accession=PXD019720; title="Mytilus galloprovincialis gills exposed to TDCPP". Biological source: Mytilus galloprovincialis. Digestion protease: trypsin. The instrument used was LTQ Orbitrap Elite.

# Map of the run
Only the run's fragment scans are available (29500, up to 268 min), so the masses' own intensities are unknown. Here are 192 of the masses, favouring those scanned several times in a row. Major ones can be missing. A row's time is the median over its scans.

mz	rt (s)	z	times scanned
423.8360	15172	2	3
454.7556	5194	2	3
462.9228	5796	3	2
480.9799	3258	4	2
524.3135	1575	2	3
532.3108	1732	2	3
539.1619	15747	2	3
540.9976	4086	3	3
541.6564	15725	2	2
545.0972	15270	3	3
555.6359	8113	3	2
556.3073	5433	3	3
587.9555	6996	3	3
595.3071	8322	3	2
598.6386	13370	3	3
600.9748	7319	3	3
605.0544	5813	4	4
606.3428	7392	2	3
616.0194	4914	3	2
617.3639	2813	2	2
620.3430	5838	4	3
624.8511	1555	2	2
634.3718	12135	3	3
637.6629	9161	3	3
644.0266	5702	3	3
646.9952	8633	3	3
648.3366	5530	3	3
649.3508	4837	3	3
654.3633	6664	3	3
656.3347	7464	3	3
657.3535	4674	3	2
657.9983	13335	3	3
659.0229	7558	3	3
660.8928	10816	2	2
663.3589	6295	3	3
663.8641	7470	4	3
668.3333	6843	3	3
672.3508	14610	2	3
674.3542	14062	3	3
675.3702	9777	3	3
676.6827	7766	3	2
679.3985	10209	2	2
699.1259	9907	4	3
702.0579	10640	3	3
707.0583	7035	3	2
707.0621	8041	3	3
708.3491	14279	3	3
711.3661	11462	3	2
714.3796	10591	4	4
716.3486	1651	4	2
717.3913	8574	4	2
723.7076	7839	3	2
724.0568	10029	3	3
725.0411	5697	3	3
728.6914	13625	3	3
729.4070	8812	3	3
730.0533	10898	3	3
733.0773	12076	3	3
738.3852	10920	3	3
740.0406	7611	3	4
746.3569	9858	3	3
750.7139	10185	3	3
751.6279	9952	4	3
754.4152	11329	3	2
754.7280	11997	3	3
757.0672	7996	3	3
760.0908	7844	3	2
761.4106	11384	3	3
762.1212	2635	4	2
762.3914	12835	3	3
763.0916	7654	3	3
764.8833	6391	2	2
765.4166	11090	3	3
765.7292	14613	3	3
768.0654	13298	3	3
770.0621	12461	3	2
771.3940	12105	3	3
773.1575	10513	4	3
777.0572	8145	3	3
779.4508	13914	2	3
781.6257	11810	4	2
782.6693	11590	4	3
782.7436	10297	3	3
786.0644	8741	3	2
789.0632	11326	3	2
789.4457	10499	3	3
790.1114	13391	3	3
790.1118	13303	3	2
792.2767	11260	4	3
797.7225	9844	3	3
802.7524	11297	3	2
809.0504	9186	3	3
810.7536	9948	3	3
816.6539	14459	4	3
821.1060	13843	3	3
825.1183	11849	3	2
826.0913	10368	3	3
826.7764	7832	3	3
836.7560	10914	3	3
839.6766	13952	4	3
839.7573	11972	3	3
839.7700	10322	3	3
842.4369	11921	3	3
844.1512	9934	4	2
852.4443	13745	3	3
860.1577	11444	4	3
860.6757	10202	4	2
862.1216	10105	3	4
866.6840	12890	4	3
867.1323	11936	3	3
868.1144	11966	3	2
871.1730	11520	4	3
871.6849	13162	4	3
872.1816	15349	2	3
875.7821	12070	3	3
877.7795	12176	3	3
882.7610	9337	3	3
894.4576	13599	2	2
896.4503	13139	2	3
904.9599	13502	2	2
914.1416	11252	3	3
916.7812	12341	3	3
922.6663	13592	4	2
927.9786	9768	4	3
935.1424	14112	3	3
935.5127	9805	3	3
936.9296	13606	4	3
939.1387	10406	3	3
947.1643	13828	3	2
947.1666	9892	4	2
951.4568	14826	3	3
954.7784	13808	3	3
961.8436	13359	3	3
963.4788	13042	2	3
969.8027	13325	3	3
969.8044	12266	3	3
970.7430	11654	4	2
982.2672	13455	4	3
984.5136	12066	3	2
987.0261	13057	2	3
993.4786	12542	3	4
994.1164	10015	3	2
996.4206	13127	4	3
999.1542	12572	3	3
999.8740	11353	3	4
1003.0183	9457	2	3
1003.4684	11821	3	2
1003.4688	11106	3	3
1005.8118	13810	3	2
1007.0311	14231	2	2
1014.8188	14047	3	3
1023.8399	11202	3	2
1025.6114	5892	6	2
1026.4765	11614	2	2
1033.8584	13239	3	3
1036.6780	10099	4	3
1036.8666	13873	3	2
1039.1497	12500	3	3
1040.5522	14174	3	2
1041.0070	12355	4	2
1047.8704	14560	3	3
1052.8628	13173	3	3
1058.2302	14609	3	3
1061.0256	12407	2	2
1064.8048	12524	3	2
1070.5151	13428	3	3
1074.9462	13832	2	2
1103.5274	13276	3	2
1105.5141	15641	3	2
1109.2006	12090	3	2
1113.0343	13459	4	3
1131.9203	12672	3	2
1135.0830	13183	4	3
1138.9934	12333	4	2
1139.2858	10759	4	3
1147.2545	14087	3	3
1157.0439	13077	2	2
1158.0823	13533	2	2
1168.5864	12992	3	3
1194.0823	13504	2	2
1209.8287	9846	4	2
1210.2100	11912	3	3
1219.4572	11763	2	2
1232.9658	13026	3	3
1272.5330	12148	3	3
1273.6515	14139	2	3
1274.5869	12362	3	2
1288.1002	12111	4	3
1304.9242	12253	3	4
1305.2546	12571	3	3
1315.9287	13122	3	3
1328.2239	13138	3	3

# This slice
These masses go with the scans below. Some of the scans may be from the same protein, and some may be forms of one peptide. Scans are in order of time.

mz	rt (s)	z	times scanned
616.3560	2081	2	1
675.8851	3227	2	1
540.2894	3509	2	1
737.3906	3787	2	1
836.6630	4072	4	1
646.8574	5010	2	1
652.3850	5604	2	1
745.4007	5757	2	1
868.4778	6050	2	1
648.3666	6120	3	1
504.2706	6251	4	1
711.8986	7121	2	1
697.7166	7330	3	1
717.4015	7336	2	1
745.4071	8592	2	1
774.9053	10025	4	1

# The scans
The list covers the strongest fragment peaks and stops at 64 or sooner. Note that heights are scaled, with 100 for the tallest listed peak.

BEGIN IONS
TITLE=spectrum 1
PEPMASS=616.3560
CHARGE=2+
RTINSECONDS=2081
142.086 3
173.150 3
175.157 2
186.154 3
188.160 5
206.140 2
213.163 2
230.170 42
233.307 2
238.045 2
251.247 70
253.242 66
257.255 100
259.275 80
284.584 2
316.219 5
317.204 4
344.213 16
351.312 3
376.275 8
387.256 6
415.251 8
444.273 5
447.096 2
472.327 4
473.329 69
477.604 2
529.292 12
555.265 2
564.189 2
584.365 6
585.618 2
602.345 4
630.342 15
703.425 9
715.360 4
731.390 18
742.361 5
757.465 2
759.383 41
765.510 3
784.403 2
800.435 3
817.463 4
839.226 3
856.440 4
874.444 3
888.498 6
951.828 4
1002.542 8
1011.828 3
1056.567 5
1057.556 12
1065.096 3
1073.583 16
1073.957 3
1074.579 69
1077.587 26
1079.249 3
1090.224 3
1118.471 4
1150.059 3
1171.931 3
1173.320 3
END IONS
Possible peptides: {"[TMT6plex]-NANTEPK[TMT6plex]": "99%"}
Peak identities:
- 230.17: whole tag
- 316.22: a1
- 344.21: b1
- 376.28: y1
- 387.26: a2
- 415.25: b2
- 473.33: y2
- 529.29: b3
- 584.37: y3-H2O
- 602.35: a4
- 630.34: b4
- 703.43: y4
- 731.39: a5
- 742.36: b5-NH3
- 759.38: b5
- 800.44: y5-NH3
- 817.46: y5
- 856.44: b6
- 888.50: y6

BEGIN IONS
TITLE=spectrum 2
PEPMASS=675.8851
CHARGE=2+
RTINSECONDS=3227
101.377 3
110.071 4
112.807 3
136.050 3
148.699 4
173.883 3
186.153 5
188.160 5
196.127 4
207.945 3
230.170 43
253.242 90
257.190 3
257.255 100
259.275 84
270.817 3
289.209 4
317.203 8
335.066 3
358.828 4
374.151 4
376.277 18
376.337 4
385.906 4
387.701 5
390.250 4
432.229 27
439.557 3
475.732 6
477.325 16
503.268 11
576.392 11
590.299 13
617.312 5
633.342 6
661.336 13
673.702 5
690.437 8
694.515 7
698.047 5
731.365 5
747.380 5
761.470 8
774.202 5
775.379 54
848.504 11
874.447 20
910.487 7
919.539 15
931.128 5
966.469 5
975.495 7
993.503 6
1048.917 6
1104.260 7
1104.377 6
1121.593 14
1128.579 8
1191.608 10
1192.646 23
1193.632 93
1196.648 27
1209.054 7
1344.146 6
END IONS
Possible peptides: {"[TMT6plex]-SDASANVTK[TMT6plex]": "99%"}
Peak identities:
- 230.17: whole tag
- 289.21: a1
- 317.20: b1
- 376.28: y1
- 432.23: b2
- 477.33: y2
- 503.27: b3
- 576.39: y3
- 590.30: b4
- 633.34: a5
- 661.34: b5
- 690.44: y4
- 747.38: a6
- 761.47: y5
- 775.38: b6
- 848.50: y6
- 874.45: b7
- 919.54: y7
- 975.50: b8

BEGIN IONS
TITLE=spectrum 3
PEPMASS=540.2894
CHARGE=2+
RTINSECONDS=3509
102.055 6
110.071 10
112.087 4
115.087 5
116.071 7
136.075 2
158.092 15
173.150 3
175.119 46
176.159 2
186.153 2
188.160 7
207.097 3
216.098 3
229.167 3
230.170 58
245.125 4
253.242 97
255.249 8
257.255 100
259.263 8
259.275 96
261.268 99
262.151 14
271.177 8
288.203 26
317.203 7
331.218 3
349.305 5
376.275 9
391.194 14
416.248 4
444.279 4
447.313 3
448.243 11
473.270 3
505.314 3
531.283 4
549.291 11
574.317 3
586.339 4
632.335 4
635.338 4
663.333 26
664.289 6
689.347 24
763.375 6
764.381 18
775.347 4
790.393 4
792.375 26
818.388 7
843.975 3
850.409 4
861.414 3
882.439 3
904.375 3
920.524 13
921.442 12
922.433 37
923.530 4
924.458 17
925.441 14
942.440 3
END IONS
Possible peptides: {"[TMT6plex]-SMTNELR": "99%"}
Peak identities:
- 102.06: imm(E)
- 112.09: imm(R-NH3)
- 158.09: y1-NH3
- 175.12: y1
- 230.17: whole tag
- 271.18: y2-NH3
- 288.20: y2
- 317.20: b1
- 448.24: b2
- 531.28: y4
- 549.29: b3
- 632.34: y5
- 635.34: a4
- 663.33: b4
- 763.38: y6
- 764.38: a5
- 775.35: b5-NH3
- 792.38: b5

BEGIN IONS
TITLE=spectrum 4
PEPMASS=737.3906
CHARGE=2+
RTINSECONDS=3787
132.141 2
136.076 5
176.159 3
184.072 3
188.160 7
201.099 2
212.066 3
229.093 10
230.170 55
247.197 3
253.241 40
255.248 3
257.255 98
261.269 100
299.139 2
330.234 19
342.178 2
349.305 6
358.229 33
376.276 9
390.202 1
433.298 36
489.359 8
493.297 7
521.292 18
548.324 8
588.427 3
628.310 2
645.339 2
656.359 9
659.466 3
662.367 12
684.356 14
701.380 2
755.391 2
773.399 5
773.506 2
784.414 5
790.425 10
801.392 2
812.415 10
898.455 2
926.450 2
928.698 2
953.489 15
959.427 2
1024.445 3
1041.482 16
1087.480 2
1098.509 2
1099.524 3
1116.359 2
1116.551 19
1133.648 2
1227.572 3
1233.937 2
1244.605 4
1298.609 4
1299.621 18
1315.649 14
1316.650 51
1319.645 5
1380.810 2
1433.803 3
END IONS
Possible peptides: {"[TMT6plex]-QYYQNDGK[TMT6plex]": "99%"}
Peak identities:
- 136.08: imm(Y)
- 230.17: whole tag
- 330.23: a1
- 358.23: b1
- 376.28: y1
- 433.30: y2
- 493.30: a2
- 521.29: b2
- 548.32: y3
- 645.34: y4-NH3
- 656.36: a3
- 662.37: y4
- 684.36: b3
- 773.40: y5-NH3
- 784.41: a4
- 790.43: y5
- 812.42: b4
- 926.45: b5
- 953.49: y6
- 1041.48: b6
- 1098.51: b7
- 1099.52: y7-NH3
- 1116.55: y7

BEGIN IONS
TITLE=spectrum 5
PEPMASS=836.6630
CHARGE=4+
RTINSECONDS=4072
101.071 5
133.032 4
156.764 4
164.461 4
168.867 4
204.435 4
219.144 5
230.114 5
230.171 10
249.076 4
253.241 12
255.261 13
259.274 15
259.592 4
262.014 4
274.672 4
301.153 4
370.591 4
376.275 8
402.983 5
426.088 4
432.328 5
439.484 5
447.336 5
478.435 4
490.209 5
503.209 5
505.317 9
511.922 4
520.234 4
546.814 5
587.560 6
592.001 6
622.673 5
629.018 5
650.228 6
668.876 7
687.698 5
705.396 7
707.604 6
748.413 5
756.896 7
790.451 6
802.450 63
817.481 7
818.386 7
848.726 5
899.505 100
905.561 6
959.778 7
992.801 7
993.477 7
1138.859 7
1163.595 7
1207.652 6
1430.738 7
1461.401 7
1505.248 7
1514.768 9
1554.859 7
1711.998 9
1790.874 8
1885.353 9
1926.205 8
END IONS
Possible peptides: {"[TMT6plex]-DK[TMT6plex]DMGSAHEDSAQEGQTQAPPAEEK[TMT6plex]": "90%"}
Peak identities:
- 101.07: imm(Q)
- 230.17: whole tag
- 301.15: int TQA
- 376.28: y1
- 505.32: y2
- 705.40: y4
- 802.45: y5
- 817.48: b3
- 899.51: y6

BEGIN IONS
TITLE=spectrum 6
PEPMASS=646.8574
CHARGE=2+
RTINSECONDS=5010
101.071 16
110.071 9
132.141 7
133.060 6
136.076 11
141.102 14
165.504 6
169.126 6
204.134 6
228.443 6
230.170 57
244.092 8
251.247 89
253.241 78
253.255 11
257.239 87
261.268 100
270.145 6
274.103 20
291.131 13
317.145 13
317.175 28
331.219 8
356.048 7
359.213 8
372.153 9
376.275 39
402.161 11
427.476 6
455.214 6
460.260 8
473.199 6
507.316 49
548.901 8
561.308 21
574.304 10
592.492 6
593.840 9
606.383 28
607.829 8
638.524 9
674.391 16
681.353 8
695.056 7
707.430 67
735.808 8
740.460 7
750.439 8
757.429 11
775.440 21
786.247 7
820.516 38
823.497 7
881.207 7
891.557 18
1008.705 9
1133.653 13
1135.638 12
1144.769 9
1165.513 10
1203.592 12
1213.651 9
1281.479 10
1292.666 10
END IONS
Possible peptides: {"TGDQAITVMK[TMT6plex]": "99%"}
Peak identities:
- 101.07: imm(Q)
- 230.17: whole tag
- 274.10: b3
- 372.15: int GDQA
- 376.28: y1
- 402.16: b4
- 473.20: b5
- 507.32: y2
- 606.38: y3
- 707.43: y4
- 820.52: y5
- 891.56: y6

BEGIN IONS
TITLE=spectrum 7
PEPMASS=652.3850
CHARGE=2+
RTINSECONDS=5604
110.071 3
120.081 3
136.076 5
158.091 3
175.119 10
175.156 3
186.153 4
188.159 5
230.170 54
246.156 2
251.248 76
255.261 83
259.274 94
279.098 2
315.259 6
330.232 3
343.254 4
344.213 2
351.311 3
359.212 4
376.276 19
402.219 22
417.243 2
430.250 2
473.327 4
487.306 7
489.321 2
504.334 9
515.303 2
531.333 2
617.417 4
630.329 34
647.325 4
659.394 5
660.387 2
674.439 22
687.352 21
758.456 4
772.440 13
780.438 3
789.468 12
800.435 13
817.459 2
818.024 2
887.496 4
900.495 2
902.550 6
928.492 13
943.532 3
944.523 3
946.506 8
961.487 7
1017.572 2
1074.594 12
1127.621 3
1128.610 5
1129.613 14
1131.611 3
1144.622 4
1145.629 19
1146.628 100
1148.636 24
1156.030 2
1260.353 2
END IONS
Possible peptides: {"[TMT6plex]-GDIDGLQK[TMT6plex]": "99%"}
Peak identities:
- 230.17: whole tag
- 376.28: y1
- 402.22: b2
- 487.31: a3
- 504.33: y2
- 515.30: b3
- 617.42: y3
- 630.33: b4
- 674.44: y4
- 687.35: b5
- 772.44: y5-NH3
- 789.47: y5
- 800.44: b6
- 900.50: a7
- 902.55: y6
- 928.49: b7
- 1017.57: y7

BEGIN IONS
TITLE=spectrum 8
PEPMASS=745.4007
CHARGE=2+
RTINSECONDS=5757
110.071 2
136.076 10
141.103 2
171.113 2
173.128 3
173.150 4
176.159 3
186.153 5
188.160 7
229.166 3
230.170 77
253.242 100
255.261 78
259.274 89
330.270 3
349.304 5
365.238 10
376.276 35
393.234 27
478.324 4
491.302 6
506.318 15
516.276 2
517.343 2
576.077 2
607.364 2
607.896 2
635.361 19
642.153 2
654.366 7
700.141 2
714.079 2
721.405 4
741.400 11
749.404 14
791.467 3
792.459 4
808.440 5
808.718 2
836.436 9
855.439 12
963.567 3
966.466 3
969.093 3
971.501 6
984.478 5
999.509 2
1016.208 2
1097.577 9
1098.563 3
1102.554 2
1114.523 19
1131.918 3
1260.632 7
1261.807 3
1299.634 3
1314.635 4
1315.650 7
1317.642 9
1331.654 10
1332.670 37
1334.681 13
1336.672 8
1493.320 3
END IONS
Possible peptides: {"[TMT6plex]-YLENSYDK[TMT6plex]": "99%"}
Peak identities:
- 136.08: imm(Y)
- 230.17: whole tag
- 365.24: a1
- 376.28: y1
- 393.23: b1
- 478.32: a2
- 491.30: y2
- 506.32: b2
- 607.36: a3
- 635.36: b3
- 654.37: y3
- 721.41: a4
- 741.40: y4
- 749.40: b4
- 808.44: a5
- 836.44: b5
- 855.44: y5
- 966.47: y6-H2O
- 971.50: a6
- 984.48: y6
- 999.51: b6
- 1097.58: y7
- 1114.52: b7

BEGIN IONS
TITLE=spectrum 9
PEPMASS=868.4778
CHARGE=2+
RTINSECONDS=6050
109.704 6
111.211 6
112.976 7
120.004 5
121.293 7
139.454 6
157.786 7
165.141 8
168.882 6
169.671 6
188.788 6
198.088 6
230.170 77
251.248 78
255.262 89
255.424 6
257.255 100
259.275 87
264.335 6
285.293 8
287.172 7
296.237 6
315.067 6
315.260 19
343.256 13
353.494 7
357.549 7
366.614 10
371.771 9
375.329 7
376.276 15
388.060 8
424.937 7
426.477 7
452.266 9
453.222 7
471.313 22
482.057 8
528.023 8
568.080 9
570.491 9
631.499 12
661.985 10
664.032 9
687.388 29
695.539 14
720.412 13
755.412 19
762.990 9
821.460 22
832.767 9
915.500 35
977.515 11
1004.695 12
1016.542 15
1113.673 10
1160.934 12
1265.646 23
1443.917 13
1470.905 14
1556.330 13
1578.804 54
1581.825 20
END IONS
Possible peptides: {"[TMT6plex]-LQTDLDTSQEK[TMT6plex]": "99%"}
Peak identities:
- 230.17: whole tag
- 315.26: a1
- 343.26: b1
- 376.28: y1
- 471.31: b2
- 687.39: b4
- 720.41: y4
- 821.46: y5
- 915.50: b6
- 1016.54: b7
- 1265.65: y9

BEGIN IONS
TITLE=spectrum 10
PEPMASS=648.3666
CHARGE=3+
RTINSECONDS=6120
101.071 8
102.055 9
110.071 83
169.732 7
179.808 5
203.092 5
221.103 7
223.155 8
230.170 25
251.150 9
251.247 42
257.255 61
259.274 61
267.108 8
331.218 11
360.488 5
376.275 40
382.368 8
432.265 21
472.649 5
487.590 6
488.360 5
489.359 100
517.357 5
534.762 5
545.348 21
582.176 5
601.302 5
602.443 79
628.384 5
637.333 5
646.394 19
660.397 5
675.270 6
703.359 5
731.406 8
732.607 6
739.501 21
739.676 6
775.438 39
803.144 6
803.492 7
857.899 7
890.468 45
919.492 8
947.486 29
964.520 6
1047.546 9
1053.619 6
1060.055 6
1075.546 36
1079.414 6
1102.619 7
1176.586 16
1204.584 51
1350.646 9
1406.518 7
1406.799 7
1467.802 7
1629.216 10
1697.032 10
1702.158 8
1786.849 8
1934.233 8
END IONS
Possible peptides: {"[TMT6plex]-TTLTEN[Deamidated]GQEHLLK[TMT6plex]": "99%"}
Peak identities:
- 101.07: imm(Q)
- 102.06: imm(E)
- 110.07: imm(H)
- 223.16: int HL-CO
- 230.17: whole tag
- 251.15: int HL
- 267.11: int EH
- 331.22: b1
- 376.28: y1
- 432.27: b2
- 489.36: y2
- 517.36: a3
- 545.35: b3
- 602.44: y3
- 628.38: b4-H2O
- 646.39: b4
- 739.50: y4
- 775.44: b5
- 890.47: b6
- 919.49: a7
- 947.49: b7
- 1047.55: a8
- 1053.62: y7
- 1075.55: b8
- 1176.59: a9
- 1204.58: b9

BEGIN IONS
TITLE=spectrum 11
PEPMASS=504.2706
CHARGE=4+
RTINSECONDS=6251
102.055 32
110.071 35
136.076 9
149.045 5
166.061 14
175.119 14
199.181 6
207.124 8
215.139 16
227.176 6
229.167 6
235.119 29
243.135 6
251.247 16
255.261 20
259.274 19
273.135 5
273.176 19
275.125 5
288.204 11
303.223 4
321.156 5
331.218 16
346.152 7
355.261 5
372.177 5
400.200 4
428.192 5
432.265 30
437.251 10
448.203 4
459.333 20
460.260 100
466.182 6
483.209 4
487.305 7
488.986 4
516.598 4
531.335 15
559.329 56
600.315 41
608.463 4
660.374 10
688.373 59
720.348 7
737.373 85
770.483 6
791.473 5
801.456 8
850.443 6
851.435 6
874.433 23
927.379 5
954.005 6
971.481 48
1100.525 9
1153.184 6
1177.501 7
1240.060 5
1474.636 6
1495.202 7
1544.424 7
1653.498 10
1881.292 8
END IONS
Possible peptides: {"[TMT6plex]-TEVELLEPHHYVYR": "99%"}
Peak identities:
- 102.06: imm(E)
- 110.07: imm(H)
- 136.08: imm(Y)
- 175.12: y1
- 199.18: int LL-CO
- 207.12: int PH-CO
- 215.14: int EL-CO
- 227.18: int LL
- 235.12: int PH
- 243.14: int EL
- 275.13: int HH
- 303.22: a1
- 321.16: y2-NH3
- 331.22: b1
- 372.18: int PHH
- 400.20: int HYV
- 432.27: a2
- 437.25: y3
- 460.26: b2
- 531.34: a3
- 559.33: b3
- 600.32: y4
- 660.37: a4
- 688.37: b4
- 720.35: y5-NH3
- 737.37: y5
- 801.46: b5
- 874.43: y6
- 971.48: y7
- 1100.53: y8

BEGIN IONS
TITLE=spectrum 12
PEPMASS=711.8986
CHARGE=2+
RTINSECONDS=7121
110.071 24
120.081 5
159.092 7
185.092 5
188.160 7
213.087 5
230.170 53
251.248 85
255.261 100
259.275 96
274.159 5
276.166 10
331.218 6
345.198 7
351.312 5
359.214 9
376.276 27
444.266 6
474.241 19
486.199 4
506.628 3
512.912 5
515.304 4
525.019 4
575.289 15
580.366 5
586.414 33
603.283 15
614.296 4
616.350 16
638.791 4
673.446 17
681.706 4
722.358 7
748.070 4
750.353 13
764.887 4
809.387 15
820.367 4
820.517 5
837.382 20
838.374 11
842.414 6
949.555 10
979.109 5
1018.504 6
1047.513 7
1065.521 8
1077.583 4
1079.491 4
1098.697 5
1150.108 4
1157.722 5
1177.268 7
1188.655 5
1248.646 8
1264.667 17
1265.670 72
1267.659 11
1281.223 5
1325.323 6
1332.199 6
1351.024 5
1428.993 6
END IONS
Possible peptides: {"[TMT6plex]-EDEFSPLK[TMT6plex]": "99%"}
Peak identities:
- 120.08: imm(F)
- 230.17: whole tag
- 331.22: a1
- 359.21: b1
- 376.28: y1
- 474.24: b2
- 575.29: a3
- 586.41: y3
- 603.28: b3
- 673.45: y4
- 722.36: a4
- 750.35: b4
- 809.39: a5
- 820.52: y5
- 837.38: b5
- 949.56: y6
- 1047.51: b7

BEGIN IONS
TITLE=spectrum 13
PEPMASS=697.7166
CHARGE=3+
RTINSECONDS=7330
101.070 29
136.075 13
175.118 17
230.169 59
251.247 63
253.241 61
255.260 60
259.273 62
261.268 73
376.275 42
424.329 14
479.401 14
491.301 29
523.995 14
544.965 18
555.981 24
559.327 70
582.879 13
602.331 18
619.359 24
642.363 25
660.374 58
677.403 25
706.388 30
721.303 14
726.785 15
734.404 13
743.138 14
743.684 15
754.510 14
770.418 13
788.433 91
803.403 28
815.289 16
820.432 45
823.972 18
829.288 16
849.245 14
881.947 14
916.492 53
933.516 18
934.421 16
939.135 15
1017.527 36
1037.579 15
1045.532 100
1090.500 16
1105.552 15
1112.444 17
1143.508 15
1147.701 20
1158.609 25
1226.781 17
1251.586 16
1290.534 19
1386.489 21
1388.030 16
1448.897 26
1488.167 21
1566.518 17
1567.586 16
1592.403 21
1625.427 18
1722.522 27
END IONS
Possible peptides: {"[TMT6plex]-LSETQQELLNSQDK[TMT6plex]": "99%"}
Peak identities:
- 101.07: imm(Q)
- 230.17: whole tag
- 376.28: y1
- 491.30: y2
- 559.33: b3
- 602.33: y3-NH3
- 619.36: y3
- 642.36: b4-H2O
- 660.37: b4
- 706.39: y4
- 770.42: b5-H2O
- 788.43: b5
- 803.40: y5-NH3
- 820.43: y5
- 916.49: b6
- 933.52: y6
- 1045.53: b7
- 1158.61: b8

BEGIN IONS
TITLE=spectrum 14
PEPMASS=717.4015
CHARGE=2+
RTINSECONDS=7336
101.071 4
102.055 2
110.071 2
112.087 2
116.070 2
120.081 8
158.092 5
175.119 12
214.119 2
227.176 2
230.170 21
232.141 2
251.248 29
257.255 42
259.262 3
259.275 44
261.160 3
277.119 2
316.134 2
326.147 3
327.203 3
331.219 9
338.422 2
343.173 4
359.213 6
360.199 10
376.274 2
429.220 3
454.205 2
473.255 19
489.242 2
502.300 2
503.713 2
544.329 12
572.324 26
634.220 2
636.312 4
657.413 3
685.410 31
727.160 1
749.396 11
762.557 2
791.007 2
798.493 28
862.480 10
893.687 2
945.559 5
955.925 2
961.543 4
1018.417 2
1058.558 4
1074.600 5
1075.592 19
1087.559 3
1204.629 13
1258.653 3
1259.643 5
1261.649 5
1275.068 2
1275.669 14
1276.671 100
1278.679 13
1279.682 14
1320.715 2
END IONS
Possible peptides: {"[TMT6plex]-ENVILFEQGR": "99%"}
Peak identities:
- 101.07: imm(Q)
- 102.06: imm(E)
- 112.09: imm(R-NH3)
- 120.08: imm(F)
- 158.09: y1-NH3
- 175.12: y1
- 230.17: whole tag
- 232.14: y2
- 327.20: int NVI
- 331.22: a1
- 343.17: y3-NH3
- 359.21: b1
- 360.20: y3
- 473.26: b2
- 489.24: y4
- 544.33: a3
- 572.32: b3
- 636.31: y5
- 657.41: a4
- 685.41: b4
- 749.40: y6
- 798.49: b5
- 862.48: y7
- 945.56: b6
- 961.54: y8
- 1058.56: y9-NH3
- 1074.60: b7
- 1075.59: y9

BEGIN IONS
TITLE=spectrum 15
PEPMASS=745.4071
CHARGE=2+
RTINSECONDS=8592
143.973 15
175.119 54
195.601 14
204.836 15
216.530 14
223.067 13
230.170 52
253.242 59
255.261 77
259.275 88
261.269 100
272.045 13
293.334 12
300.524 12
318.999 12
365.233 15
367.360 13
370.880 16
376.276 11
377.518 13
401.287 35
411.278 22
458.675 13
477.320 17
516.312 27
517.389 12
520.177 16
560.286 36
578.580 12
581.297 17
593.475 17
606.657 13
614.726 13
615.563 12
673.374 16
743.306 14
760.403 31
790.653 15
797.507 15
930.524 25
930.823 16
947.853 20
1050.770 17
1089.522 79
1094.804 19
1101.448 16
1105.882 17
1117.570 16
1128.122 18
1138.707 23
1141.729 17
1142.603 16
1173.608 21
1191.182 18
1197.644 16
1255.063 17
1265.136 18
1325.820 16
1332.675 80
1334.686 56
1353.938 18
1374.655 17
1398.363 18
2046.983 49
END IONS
Possible peptides: {"[TMT6plex]-SQDISVDDLLR": "99%"}
Peak identities:
- 175.12: y1
- 230.17: whole tag
- 401.29: y3
- 516.31: y4
- 560.29: b3
- 673.37: b4
- 760.40: b5
- 930.52: y8
- 1089.52: b8
- 1173.61: y10

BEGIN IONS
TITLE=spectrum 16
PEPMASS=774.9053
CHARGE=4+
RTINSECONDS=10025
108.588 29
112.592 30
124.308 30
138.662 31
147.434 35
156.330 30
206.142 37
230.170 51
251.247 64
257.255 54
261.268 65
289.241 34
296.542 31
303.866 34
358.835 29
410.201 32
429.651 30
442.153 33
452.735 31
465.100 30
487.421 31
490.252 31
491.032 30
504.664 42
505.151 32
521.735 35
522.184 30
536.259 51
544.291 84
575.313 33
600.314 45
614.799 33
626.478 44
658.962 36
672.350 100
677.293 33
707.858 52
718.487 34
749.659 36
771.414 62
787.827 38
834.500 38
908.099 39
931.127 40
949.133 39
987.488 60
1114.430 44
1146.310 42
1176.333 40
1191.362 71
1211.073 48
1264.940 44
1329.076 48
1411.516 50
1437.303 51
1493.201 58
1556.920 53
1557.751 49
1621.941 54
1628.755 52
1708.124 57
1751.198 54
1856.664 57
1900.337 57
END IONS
Possible peptides: {"[TMT6plex]-AENQVSELQQEVDHVK[TMT6plex]NDLSEAR": "60%"}
Peak identities:
- 230.17: whole tag
- 544.29: b3
- 575.31: y5
- 672.35: b4
- 771.41: b5
- 987.49: b7

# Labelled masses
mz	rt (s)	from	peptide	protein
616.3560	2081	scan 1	[TMT6plex]-NANTEPK[TMT6plex]	UDP-N-acetylglucosamine diphosphorylase (A0A8B6DNN5)
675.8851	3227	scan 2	[TMT6plex]-SDASANVTK[TMT6plex]	Golgin subfamily B member 1 (A0A8B6HSS0)
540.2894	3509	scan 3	[TMT6plex]-SMTNELR	Golgin subfamily B member 1 (A0A8B6HSS0)
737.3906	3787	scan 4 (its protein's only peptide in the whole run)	[TMT6plex]-QYYQNDGK[TMT6plex]	Chitin-binding type-4 domain-containing protein (A0A8B6E4C4) (rests on one peptide)
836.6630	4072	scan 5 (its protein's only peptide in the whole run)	[TMT6plex]-DK[TMT6plex]DMGSAHEDSAQEGQTQAPPAEEK[TMT6plex]	ubiquitinyl hydrolase 1 (A0A8B6BPP0) (rests on one peptide)
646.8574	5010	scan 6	TGDQAITVMK[TMT6plex]	ODAD1 central coiled coil region domain-containing protein (A0A8B6CX54)
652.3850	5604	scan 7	[TMT6plex]-GDIDGLQK[TMT6plex]	Golgin subfamily B member 1 (A0A8B6HSS0)
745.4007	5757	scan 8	[TMT6plex]-YLENSYDK[TMT6plex]	ODAD1 central coiled coil region domain-containing protein (A0A8B6CX54)
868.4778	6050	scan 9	[TMT6plex]-LQTDLDTSQEK[TMT6plex]	Golgin subfamily B member 1 (A0A8B6HSS0)
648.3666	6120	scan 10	[TMT6plex]-TTLTEN[Deamidated]GQEHLLK[TMT6plex]	UDP-N-acetylglucosamine diphosphorylase (A0A8B6DNN5)
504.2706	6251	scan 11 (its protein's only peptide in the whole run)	[TMT6plex]-TEVELLEPHHYVYR	Glycogen [starch] synthase (A0A8B6G054) (rests on one peptide)
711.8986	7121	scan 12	[TMT6plex]-EDEFSPLK[TMT6plex]	UDP-N-acetylglucosamine diphosphorylase (A0A8B6DNN5)
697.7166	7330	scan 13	[TMT6plex]-LSETQQELLNSQDK[TMT6plex]	Golgin subfamily B member 1 (A0A8B6HSS0)
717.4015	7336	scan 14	[TMT6plex]-ENVILFEQGR	UDP-N-acetylglucosamine diphosphorylase (A0A8B6DNN5)
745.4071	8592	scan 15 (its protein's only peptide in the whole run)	[TMT6plex]-SQDISVDDLLR	Vacuolar-sorting protein SNF8 (A0A8B6HUH2) (rests on one peptide)
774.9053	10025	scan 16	[TMT6plex]-AENQVSELQQEVDHVK[TMT6plex]NDLSEAR (uncertain)	Golgin subfamily B member 1 (A0A8B6HSS0), if the peptide is right

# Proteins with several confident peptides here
- Scans 1, 10, 12 and 14: 4 peptides of UDP-N-acetylglucosamine diphosphorylase (MGAL_10B049153, A0A8B6DNN5). These scans cover residues 8-20, 188-197 and 410-424 of its 519 residues.
- Scans 2, 3, 7, 9 and 13: 5 peptides of Golgin subfamily B member 1 (MGAL_10B045670, A0A8B6HSS0). These scans cover residues 479-487, 890-897, 1060-1070, 1907-1913 and 1933-1946 of its 2281 residues. Scan 16 may belong here too.
- Scans 6 and 8: 2 peptides of ODAD1 central coiled coil region domain-containing protein (MGAL_10B011298, A0A8B6CX54). These scans cover residues 92-101 and 158-165 of its 566 residues.